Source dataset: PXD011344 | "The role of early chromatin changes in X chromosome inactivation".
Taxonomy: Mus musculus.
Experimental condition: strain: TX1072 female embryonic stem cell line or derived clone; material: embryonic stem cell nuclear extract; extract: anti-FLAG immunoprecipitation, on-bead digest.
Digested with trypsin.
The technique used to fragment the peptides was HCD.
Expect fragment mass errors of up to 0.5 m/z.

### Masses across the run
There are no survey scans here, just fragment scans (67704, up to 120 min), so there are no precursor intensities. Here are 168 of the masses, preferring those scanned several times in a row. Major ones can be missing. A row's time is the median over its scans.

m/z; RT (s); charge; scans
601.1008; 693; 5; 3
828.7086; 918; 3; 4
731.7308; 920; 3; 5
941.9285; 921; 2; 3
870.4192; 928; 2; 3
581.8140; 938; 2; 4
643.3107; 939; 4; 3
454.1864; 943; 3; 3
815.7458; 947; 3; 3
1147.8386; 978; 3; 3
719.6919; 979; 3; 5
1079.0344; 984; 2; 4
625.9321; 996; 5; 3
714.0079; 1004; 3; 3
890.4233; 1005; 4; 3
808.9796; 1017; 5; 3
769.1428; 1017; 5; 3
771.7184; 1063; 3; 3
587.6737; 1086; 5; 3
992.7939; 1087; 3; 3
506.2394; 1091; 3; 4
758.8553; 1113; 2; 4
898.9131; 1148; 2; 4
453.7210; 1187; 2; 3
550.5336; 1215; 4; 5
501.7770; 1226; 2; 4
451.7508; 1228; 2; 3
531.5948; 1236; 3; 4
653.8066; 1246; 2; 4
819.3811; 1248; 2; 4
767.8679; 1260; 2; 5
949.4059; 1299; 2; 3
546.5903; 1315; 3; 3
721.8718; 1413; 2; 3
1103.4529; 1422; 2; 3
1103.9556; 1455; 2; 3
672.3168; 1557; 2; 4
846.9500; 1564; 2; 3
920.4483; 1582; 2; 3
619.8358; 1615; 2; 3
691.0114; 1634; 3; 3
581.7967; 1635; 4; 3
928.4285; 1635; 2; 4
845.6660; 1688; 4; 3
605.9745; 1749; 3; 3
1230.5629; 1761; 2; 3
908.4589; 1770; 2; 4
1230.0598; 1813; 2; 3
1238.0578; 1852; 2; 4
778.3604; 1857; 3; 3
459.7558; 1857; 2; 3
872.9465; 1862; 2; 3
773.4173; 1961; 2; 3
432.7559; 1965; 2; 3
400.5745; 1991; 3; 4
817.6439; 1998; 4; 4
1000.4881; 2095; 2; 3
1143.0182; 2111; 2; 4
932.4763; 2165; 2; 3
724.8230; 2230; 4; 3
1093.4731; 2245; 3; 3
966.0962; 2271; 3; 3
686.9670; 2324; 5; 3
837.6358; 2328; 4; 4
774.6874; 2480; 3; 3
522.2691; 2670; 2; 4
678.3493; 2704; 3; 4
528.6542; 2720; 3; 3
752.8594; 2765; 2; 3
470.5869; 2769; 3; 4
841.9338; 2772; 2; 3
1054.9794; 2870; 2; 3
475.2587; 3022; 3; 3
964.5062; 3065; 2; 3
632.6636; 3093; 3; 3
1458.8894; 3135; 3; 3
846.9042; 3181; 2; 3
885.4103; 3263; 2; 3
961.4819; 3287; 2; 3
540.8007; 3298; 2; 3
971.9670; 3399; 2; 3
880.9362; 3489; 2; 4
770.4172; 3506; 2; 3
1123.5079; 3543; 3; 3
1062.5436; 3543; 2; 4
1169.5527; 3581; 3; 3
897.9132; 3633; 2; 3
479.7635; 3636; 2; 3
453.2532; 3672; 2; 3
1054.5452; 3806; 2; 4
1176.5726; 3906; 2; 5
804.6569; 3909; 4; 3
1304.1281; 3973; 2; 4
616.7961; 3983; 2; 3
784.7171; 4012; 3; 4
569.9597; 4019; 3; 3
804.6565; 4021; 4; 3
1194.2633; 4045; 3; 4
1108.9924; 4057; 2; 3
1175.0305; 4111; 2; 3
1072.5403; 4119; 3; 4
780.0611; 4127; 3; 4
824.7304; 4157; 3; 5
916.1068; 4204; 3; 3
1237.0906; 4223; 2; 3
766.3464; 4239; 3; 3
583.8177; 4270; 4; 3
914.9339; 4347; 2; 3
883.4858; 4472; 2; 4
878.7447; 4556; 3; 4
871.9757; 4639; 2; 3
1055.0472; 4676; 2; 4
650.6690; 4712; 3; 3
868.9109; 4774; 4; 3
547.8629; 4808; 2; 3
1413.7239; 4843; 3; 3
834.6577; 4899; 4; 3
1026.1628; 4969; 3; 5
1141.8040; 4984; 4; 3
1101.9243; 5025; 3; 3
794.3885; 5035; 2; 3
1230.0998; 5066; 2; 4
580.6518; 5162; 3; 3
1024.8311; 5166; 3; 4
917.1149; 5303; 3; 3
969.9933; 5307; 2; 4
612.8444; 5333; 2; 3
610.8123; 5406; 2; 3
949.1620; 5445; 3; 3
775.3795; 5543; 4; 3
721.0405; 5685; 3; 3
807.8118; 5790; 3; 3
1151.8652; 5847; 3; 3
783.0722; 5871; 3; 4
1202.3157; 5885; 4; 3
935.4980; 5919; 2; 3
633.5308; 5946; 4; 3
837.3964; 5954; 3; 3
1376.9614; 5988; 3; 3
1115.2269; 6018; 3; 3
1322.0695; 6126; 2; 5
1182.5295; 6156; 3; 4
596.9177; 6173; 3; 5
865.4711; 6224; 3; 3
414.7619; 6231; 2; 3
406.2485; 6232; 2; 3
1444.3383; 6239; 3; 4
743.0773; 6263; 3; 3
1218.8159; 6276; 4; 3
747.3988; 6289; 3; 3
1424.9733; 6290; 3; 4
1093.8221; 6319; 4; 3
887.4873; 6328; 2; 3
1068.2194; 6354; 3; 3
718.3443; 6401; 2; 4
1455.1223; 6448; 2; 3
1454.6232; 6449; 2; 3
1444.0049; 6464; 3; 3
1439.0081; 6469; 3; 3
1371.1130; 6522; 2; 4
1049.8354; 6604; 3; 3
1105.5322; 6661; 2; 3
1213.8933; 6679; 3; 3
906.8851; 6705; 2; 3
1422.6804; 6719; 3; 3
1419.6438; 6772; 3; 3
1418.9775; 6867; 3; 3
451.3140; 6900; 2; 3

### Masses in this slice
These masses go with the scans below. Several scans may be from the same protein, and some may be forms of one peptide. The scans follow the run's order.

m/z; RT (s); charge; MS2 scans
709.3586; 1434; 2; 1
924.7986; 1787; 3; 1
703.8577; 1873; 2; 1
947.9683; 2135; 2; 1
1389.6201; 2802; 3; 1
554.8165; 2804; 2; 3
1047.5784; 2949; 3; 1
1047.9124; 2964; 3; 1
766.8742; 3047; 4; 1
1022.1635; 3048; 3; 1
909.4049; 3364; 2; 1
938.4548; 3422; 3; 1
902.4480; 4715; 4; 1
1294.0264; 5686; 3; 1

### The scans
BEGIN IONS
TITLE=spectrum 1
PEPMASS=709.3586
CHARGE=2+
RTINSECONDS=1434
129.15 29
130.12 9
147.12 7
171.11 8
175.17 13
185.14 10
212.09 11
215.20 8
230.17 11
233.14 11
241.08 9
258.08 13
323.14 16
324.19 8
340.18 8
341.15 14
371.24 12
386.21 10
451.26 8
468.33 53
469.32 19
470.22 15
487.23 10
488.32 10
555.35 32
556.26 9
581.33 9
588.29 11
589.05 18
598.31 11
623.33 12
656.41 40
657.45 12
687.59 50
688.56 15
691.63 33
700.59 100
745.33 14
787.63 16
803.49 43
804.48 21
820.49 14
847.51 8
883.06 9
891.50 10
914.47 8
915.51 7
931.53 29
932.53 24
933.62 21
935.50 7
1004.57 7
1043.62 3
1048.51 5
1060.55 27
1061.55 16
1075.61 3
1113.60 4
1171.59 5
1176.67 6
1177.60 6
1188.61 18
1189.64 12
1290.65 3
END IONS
What it could be:
- QTQEQFTSPPVR - 0.99
Protein: Protein TALPID3 (Talpid3, E9PV87)
Assigned peaks:
| m/z | ion |
|---|---|
| 175.17 | y1 |
| 212.09 | b2-H2O |
| 230.17 | b2 |
| 340.18 | b3-H2O |
| 341.15 | b3-NH3 |
| 371.24 | y3 |
| 451.26 | y4-NH3 |
| 468.33 | y4 |
| 487.23 | b4 |
| 555.35 | y5 |
| 556.26 | y5 iso1 |
| 598.31 | b5-NH3 |
| 656.41 | y6 |
| 657.45 | y6 iso1 |
| 700.59 | precursor-H2O^2 |
| 745.33 | b6-NH3 |
| 803.49 | y7 |
| 804.48 | y7 iso1 |
| 914.47 | y8-NH3 |
| 931.53 | y8 |
| 1043.62 | y9-NH3 |
| 1060.55 | y9 |
| 1061.55 | y9 iso1 |
| 1171.59 | y10-NH3 |
| 1188.61 | y10 |
| 1189.64 | y10 iso1 |

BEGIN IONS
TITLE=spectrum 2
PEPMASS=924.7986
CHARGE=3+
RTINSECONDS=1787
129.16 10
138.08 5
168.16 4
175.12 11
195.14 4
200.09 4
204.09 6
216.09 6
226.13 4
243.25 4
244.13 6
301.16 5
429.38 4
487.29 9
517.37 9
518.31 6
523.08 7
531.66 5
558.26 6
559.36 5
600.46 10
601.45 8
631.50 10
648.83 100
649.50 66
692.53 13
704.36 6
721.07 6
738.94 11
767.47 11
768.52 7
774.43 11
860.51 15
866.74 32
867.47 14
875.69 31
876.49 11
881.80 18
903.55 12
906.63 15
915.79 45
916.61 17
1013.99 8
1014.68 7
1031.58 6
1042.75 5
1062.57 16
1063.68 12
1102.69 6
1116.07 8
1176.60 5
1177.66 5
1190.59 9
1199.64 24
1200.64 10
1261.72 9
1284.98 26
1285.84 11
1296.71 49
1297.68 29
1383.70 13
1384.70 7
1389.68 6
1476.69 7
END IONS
What it could be:
- KTTSSGAAGSLTQAQSPPAQETADQLAR - 0.98
Protein: Protein NYNRIN (Nynrin, Q5DTZ0)
Assigned peaks:
| m/z | ion |
|---|---|
| 175.12 | y1 |
| 487.29 | y4 |
| 600.46 | y11^2 |
| 631.50 | b14^2 |
| 648.83 | y12^2 |
| 692.53 | y13^2 |
| 704.36 | b8 |
| 738.94 | b16^2 |
| 774.43 | y7 |
| 903.55 | y8 |
| 906.63 | y17^2 |
| 1031.58 | y9 |
| 1062.57 | b12 |
| 1063.68 | b12 iso1 |
| 1102.69 | y10 |
| 1190.59 | b13 |
| 1199.64 | y11 |
| 1200.64 | y11 iso1 |
| 1261.72 | b14 |
| 1296.71 | y12 |
| 1297.68 | y12 iso1 |
| 1383.70 | y13 |
| 1384.70 | y13 iso1 |
| 1389.68 | b15 |
| 1476.69 | b16 |

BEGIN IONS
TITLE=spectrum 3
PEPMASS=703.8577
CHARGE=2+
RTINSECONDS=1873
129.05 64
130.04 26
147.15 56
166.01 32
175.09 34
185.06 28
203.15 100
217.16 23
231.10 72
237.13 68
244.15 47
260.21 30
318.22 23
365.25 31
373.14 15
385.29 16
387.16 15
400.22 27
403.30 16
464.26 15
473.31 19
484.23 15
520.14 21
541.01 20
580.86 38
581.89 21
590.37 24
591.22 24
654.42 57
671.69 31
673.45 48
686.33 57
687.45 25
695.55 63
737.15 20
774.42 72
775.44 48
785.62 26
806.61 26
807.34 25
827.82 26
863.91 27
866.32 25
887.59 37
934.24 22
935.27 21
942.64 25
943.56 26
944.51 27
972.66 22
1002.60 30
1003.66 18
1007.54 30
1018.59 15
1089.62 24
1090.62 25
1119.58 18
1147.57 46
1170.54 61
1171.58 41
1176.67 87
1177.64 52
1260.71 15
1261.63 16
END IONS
What it could be:
- TESSDITSLTQPK - 0.99
Protein: Protein TALPID3 (Talpid3, E9PV87)
Assigned peaks:
| m/z | ion |
|---|---|
| 129.05 | y1-H2O |
| 147.15 | y1 |
| 203.15 | a2 |
| 231.10 | b2 |
| 244.15 | y2 |
| 318.22 | b3 |
| 387.16 | b4-H2O |
| 473.31 | y4 |
| 520.14 | b5 |
| 673.45 | y6 |
| 774.42 | y7 |
| 887.59 | y8 |
| 1002.60 | y9 |
| 1003.66 | y9 iso1 |
| 1089.62 | y10 |
| 1176.67 | y11 |
| 1177.64 | y11 iso1 |
| 1260.71 | b12 |

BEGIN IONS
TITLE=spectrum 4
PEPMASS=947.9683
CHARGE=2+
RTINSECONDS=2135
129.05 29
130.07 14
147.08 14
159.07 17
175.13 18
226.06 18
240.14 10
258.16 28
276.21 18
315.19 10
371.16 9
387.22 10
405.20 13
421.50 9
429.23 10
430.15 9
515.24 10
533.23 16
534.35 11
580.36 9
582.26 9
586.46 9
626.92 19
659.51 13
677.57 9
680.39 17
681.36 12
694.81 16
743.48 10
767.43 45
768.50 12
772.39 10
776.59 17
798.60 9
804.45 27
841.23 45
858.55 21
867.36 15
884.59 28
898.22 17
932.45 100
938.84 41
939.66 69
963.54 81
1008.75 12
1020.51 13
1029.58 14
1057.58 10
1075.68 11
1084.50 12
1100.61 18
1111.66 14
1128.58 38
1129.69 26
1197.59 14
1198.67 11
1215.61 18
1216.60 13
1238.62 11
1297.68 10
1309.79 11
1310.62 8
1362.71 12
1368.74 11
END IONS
What it could be:
- VDRNTAFQPVSFQEEK - 0.99
Protein: Inactive tyrosine-protein kinase PRAG1 (Prag1, Q571I4)
Assigned peaks:
| m/z | ion |
|---|---|
| 129.05 | y1-H2O |
| 147.08 | y1 |
| 258.16 | y2-H2O |
| 276.21 | y2 |
| 371.16 | b3 |
| 387.22 | y3-H2O |
| 405.20 | y3 |
| 533.23 | y4 |
| 586.46 | b5 |
| 680.39 | y5 |
| 767.43 | y6 |
| 768.50 | y6 iso1 |
| 804.45 | b7 |
| 841.23 | y14^2 |
| 932.45 | b8 |
| 938.84 | precursor-H2O^2 |
| 963.54 | y8 |
| 1029.58 | b9 |
| 1100.61 | a10 |
| 1111.66 | b10-NH3 |
| 1128.58 | b10 |
| 1129.69 | b10 iso1 |
| 1197.59 | b11-H2O |
| 1215.61 | b11 |
| 1216.60 | b11 iso1 |
| 1238.62 | y10 |
| 1309.79 | y11 |
| 1310.62 | y11 iso1 |
| 1362.71 | b12 |

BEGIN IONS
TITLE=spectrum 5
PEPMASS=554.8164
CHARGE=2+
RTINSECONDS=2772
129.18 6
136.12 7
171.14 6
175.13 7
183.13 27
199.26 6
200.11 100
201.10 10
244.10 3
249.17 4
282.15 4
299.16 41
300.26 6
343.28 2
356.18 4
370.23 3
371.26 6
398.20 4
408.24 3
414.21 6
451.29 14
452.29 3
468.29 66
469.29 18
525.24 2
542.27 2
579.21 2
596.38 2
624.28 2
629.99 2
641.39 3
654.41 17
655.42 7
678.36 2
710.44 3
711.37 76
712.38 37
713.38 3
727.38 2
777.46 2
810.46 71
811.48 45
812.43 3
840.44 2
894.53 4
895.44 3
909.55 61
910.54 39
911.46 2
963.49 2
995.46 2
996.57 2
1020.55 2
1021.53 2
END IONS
What it could be: unassigned

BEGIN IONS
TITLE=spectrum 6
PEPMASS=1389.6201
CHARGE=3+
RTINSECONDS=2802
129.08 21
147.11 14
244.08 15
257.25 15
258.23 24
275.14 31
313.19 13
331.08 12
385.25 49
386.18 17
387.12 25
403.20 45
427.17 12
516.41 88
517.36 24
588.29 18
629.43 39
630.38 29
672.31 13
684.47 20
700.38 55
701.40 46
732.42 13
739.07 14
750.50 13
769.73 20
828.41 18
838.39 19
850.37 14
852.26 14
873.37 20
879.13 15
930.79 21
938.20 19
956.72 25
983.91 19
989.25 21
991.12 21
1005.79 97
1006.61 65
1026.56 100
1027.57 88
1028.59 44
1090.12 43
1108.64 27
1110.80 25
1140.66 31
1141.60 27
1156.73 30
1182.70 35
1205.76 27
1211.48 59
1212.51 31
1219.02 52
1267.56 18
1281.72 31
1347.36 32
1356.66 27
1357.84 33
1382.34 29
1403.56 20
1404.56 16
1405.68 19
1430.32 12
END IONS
What it could be:
- DQSNKQGDETNSVGEEGTATQDTSSQDSENPTQALLQQK picked at isotope +1 - 0.25
- DQSNKQGDETNSVGEEGTATQDTSSQDSEN[Deamidated]PTQALLQQK - 0.15
- DQSNKQGDETNSVGEEGTATQDTSSQ[Deamidated]DSENPTQALLQQK - 0.15
- DQSNKQGDETNSVGEEGTATQ[Deamidated]DTSSQDSENPTQALLQQK - 0.15
Protein: Protein NYNRIN (Nynrin, Q5DTZ0), if the peptide is right
Assigned peaks under the best match:
| m/z | ion |
|---|---|
| 129.08 | y1-H2O |
| 147.11 | y1 |
| 244.08 | b2 |
| 257.25 | y2-H2O |
| 258.23 | y2-NH3 |
| 275.14 | y2 |
| 313.19 | b3-H2O |
| 331.08 | b3 |
| 385.25 | y3-H2O |
| 403.20 | y3 |
| 427.17 | b4-H2O |
| 516.41 | y4 |
| 517.36 | y4 iso1 |
| 629.43 | y5 |
| 700.38 | y6 |
| 828.41 | y7 |
| 873.37 | b8 |
| 938.20 | y17^2 |
| 1026.56 | y9 |
| 1140.66 | y10 |
| 1141.60 | y10 iso1 |
| 1356.66 | y12 |
| 1382.34 | y26^2 |
| 1403.56 | b13 |
| 1404.56 | b13 iso1 |
| 1405.68 | b27^2 |

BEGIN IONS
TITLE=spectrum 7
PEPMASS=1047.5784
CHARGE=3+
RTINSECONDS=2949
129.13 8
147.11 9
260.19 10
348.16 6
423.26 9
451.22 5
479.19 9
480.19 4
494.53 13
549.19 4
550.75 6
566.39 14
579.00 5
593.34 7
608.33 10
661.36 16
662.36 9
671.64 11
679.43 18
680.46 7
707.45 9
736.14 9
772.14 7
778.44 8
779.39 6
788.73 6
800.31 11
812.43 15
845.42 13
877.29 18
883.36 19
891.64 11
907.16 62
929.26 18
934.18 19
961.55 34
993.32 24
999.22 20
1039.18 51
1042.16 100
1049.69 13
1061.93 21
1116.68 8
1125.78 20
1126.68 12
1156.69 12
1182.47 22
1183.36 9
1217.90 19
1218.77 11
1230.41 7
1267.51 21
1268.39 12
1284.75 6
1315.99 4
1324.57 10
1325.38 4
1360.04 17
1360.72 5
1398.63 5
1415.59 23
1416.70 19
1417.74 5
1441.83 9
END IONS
What it could be:
- ALEVIRPAHILQEKEEQHQLAVNAYLK - 0.99
Protein: Eukaryotic translation initiation factor 3 subunit A (Eif3a, P23116)
Assigned peaks:
| m/z | ion |
|---|---|
| 129.13 | y1-H2O |
| 147.11 | y1 |
| 260.19 | y2 |
| 423.26 | y3 |
| 494.53 | b9^2 or y4 |
| 550.75 | b10^2 |
| 579.00 | y10^2 |
| 608.33 | y5 |
| 671.64 | b12^2 |
| 707.45 | y6 |
| 736.14 | b13^2 |
| 772.14 | y13^2 |
| 778.44 | y7 |
| 800.31 | b14^2 |
| 812.43 | b21^3 |
| 845.42 | b22^3 |
| 883.36 | b23^3 |
| 891.64 | y8 or y15-H2O^2 |
| 907.16 | b24^3 |
| 929.26 | b16^2 |
| 961.55 | b25^3 |
| 993.32 | b17^2 |
| 999.22 | b26^3 |
| 1061.93 | b18^2 |
| 1116.68 | b19-H2O^2 |
| 1125.78 | b19^2 |
| 1156.69 | y10 |
| 1182.47 | b20^2 |
| 1217.90 | b21^2 |
| 1230.41 | y21^2 |
| 1267.51 | b22^2 |
| 1284.75 | y11 |
| 1324.57 | b23^2 |
| 1360.04 | b24^2 |

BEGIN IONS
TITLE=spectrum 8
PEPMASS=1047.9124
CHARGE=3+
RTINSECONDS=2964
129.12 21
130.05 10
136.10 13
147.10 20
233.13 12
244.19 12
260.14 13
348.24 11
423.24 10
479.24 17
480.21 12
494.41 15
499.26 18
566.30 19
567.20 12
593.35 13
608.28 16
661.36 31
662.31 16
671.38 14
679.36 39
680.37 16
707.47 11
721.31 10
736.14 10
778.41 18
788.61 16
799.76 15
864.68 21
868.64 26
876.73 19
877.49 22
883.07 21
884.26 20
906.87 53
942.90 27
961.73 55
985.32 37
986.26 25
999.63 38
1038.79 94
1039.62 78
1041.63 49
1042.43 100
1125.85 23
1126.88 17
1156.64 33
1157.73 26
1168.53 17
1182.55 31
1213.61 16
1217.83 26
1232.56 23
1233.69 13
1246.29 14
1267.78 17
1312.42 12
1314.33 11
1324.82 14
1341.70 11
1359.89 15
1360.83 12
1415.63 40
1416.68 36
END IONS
What it could be:
- ALEVIRPAHILQEKEEQHQLAVNAYLK picked at isotope +1 - 0.90
Protein: Eukaryotic translation initiation factor 3 subunit A (Eif3a, P23116)
Assigned peaks:
| m/z | ion |
|---|---|
| 129.12 | y1-H2O |
| 136.10 | imm(Y) |
| 147.10 | y1 |
| 260.14 | y2 |
| 423.24 | y3 |
| 494.41 | y4 or b9^2 |
| 608.28 | y5 |
| 671.38 | b12^2 |
| 707.47 | y6 |
| 736.14 | b13^2 |
| 778.41 | y7 |
| 864.68 | b15^2 |
| 906.87 | b24^3 |
| 1041.63 | precursor-H2O^3 |
| 1125.85 | b19^2 |
| 1156.64 | y10 |
| 1157.73 | y10 iso1 |
| 1182.55 | b20^2 |
| 1213.61 | b11 |
| 1217.83 | b21^2 |
| 1341.70 | b12 |
| 1359.89 | b24^2 |

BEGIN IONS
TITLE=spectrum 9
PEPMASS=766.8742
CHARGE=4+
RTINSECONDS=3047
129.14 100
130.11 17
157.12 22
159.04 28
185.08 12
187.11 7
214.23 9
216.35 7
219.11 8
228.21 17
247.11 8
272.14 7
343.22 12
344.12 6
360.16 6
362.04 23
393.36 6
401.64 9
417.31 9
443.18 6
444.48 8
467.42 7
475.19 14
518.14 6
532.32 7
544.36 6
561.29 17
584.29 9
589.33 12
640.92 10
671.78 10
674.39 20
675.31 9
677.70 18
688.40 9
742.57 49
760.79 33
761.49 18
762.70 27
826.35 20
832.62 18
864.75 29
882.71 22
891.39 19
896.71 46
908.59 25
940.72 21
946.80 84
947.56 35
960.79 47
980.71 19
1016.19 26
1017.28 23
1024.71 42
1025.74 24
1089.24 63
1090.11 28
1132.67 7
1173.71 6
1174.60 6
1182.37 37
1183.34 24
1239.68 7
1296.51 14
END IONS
What it could be:
- VKDMDLWEQQEEERITTMQLEREK - 0.99
Protein: Eukaryotic translation initiation factor 3 subunit A (Eif3a, P23116)
Assigned peaks:
| m/z | ion |
|---|---|
| 129.14 | y1-H2O |
| 159.04 | imm(W) |
| 228.21 | b2 |
| 343.22 | b3 |
| 401.64 | y6^2 |
| 467.42 | y7^2 |
| 518.14 | y8^2 |
| 544.36 | y4-NH3 |
| 561.29 | y4 |
| 589.33 | b5 |
| 640.92 | y15^3 |
| 674.39 | y5 |
| 675.31 | y5 iso1 |
| 762.70 | precursor-H2O^4 |
| 826.35 | y19^3 |
| 864.75 | y20^3 |
| 896.71 | y14^2 |
| 946.80 | y22^3 |
| 960.79 | y15^2 |
| 1016.19 | b16^2 |
| 1024.71 | y16^2 |
| 1089.24 | y17^2 |
| 1182.37 | y18^2 |
| 1296.51 | y20^2 |

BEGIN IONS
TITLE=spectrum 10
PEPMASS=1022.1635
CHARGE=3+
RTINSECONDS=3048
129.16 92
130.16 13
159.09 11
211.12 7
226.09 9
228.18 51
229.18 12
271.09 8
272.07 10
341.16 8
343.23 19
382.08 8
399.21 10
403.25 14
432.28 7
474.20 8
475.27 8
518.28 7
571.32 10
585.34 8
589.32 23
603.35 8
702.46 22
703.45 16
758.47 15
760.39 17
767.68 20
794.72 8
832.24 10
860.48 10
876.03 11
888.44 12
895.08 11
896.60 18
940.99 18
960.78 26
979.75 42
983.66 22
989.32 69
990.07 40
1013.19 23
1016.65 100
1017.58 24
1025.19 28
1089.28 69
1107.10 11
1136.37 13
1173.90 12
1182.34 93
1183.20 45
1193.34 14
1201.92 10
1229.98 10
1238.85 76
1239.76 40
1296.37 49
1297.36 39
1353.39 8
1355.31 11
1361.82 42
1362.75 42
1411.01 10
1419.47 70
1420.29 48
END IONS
The same neutral mass as scan 9, in a different charge state and at about the same time. Recurring here: that scan's b2, b3, b5, y14^2, y15^2, y17^2, y18^2 and y20^2.
What it could be:
- VKDMDLWEQQEEERITTMQLEREK - 0.99
Protein: Eukaryotic translation initiation factor 3 subunit A (Eif3a, P23116)
Assigned peaks:
| m/z | ion |
|---|---|
| 129.16 | y1-H2O |
| 159.09 | imm(W) |
| 211.12 | b2-NH3 |
| 228.18 | b2 |
| 343.23 | b3 |
| 432.28 | y3 |
| 474.20 | b4 |
| 571.32 | b5-H2O |
| 589.32 | b5 |
| 702.46 | b6 |
| 767.68 | y12^2 |
| 832.24 | y13^2 |
| 860.48 | a7 |
| 888.44 | b7 |
| 896.60 | y14^2 |
| 960.78 | y15^2 |
| 989.32 | y23^3 |
| 1089.28 | y17^2 |
| 1182.34 | y18^2 |
| 1238.85 | y19^2 |
| 1296.37 | y20^2 |
| 1361.82 | y21^2 |
| 1419.47 | y22^2 |

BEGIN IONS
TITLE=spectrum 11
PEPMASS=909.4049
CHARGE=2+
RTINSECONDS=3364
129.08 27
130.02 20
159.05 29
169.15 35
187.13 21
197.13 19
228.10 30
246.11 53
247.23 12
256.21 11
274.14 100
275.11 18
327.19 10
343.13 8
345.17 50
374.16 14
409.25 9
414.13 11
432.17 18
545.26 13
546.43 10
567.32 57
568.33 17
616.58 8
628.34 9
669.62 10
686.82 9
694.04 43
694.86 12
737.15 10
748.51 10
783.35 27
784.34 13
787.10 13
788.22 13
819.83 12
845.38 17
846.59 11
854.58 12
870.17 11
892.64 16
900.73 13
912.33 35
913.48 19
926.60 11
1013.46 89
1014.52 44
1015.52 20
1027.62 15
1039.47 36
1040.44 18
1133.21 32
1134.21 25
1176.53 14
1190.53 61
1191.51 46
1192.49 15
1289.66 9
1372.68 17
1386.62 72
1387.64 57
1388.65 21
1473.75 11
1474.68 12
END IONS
What it could be: no reliable match

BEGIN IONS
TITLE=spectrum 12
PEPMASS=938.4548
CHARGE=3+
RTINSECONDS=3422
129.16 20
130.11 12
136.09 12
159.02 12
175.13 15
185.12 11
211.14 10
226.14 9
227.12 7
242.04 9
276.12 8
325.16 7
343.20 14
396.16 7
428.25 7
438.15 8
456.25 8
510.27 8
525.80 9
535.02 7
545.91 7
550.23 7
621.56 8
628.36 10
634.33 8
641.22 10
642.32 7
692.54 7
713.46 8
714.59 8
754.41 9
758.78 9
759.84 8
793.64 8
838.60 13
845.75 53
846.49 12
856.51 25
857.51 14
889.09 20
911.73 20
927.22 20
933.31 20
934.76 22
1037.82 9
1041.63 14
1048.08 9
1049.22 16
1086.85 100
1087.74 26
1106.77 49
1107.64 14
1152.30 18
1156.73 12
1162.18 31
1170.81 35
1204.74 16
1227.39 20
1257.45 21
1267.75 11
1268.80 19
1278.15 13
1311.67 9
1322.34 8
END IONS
What it could be:
- SATTLQDEDYMLQIYGKPVYQGHR - 0.99
Protein: Protein TALPID3 (Talpid3, E9PV87)
Assigned peaks:
| m/z | ion |
|---|---|
| 136.09 | imm(Y) |
| 159.02 | b2 |
| 175.13 | y1 |
| 185.12 | y3^2 |
| 242.04 | b3-H2O |
| 343.20 | b4-H2O |
| 456.25 | b5-H2O |
| 845.75 | y14^2 |
| 846.49 | b8 |
| 856.51 | y7 |
| 857.51 | y7 iso1 |
| 927.22 | y15^2 |
| 1041.63 | y9 |
| 1049.22 | y17^2 |
| 1106.77 | y18^2 |
| 1170.81 | y19^2 |
| 1204.74 | y10 |
| 1227.39 | y20^2 |
| 1268.80 | y21-H2O^2 |

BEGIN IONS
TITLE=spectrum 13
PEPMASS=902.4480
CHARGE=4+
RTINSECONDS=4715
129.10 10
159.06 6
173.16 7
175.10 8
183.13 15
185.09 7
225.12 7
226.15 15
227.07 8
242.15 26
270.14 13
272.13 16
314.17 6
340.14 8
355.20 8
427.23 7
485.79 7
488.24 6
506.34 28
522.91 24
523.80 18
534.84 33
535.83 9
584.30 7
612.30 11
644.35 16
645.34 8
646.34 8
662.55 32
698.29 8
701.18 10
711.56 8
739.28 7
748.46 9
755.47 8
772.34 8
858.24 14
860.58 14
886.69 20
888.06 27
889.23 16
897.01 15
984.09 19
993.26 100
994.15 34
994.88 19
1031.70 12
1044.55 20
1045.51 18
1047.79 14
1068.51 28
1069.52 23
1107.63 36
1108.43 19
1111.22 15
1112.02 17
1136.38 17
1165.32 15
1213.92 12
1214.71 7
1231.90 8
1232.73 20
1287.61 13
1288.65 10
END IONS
What it could be:
- LSSPELPKPWDSGDLPLDEENPNSLQELPHPR - 0.99
Protein: Protein TALPID3 (Talpid3, E9PV87)
Assigned peaks:
| m/z | ion |
|---|---|
| 159.06 | imm(W) |
| 173.16 | a2 |
| 175.10 | y1 |
| 183.13 | b2-H2O |
| 270.14 | b3-H2O |
| 272.13 | y2 |
| 314.17 | b6^2 |
| 427.23 | b8^2 |
| 488.24 | y4-H2O |
| 506.34 | y4 |
| 644.35 | y11^2 |
| 662.55 | y17^3 |
| 748.46 | y6 |
| 755.47 | b14^2 |
| 860.58 | b16^2 |
| 888.06 | y15^2 |
| 984.09 | y17-H2O^2 |
| 993.26 | y17^2 |
| 1136.38 | y30^3 |
| 1165.32 | y31^3 |
| 1232.73 | b11-H2O |
| 1287.61 | y11 |
| 1288.65 | y11 iso1 |

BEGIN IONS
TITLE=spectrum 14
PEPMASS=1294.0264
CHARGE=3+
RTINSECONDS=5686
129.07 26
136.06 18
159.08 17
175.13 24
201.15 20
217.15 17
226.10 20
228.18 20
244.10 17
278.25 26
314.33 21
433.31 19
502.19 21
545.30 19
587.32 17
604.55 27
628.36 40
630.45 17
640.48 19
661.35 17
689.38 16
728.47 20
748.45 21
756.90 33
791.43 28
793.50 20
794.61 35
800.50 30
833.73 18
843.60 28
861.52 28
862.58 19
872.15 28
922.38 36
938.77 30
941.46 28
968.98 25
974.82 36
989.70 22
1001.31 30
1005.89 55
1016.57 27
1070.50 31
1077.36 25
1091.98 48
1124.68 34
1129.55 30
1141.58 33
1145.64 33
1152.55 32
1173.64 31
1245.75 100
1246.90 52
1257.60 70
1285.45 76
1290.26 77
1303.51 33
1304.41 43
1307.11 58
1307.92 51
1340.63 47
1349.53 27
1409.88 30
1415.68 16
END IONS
What it could be:
- VQSETIATAGSEVPKAPAASAVAGPTVDVAQLLSEVQASK picked at isotope +2 - 0.90
Protein: Protein NYNRIN (Nynrin, Q5DTZ0)
Assigned peaks:
| m/z | ion |
|---|---|
| 129.07 | y1-H2O |
| 217.15 | y2-NH3 or y4^2 |
| 228.18 | b2 |
| 433.31 | y4 |
| 545.30 | b5 |
| 587.32 | y11^2 |
| 640.48 | b6-H2O |
| 661.35 | y6 |
| 748.45 | y7 |
| 794.61 | y15^2 |
| 861.52 | y8 |
| 862.58 | y8 iso1 |
| 941.46 | b10-NH3 |
| 1173.64 | y11 |
| 1303.51 | y27^2 or b28^2 |

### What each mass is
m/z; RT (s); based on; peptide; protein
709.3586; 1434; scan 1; QTQEQFTSPPVR; Talpid3
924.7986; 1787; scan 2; KTTSSGAAGSLTQAQSPPAQETADQLAR; Nynrin
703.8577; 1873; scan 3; TESSDITSLTQPK; Talpid3
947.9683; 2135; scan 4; VDRNTAFQPVSFQEEK; Prag1
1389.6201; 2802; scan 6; DQSNKQGDETNSVGEEGTATQDTSSQDSENPTQALLQQK picked at isotope +1 (only a guess); Nynrin, if the peptide is right
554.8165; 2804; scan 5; no label; -
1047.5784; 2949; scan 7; ALEVIRPAHILQEKEEQHQLAVNAYLK; Eif3a
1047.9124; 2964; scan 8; ALEVIRPAHILQEKEEQHQLAVNAYLK picked at isotope +1; Eif3a
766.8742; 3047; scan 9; VKDMDLWEQQEEERITTMQLEREK; Eif3a
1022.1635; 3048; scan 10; VKDMDLWEQQEEERITTMQLEREK; Eif3a
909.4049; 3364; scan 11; no label; -
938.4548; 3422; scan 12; SATTLQDEDYMLQIYGKPVYQGHR; Talpid3
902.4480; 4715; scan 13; LSSPELPKPWDSGDLPLDEENPNSLQELPHPR; Talpid3
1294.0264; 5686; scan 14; VQSETIATAGSEVPKAPAASAVAGPTVDVAQLLSEVQASK picked at isotope +2; Nynrin

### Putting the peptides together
- Scans 1, 3, 12 and 13: 4 peptides of Protein TALPID3 (Talpid3, E9PV87). These scans cover residues 393-405, 607-618, 635-658 and 1144-1175 of its 1520 residues.
- Scans 2 and 14: 2 peptides of Protein NYNRIN (Nynrin, Q5DTZ0). These scans cover residues 259-286 and 618-657 of its 1840 residues. Scan 6 may belong here too.
- Scans 7, 8, 9 and 10: 2 peptides of Eukaryotic translation initiation factor 3 subunit A (Eif3a, P23116). These scans cover residues 533-559 and 719-742 of its 1344 residues.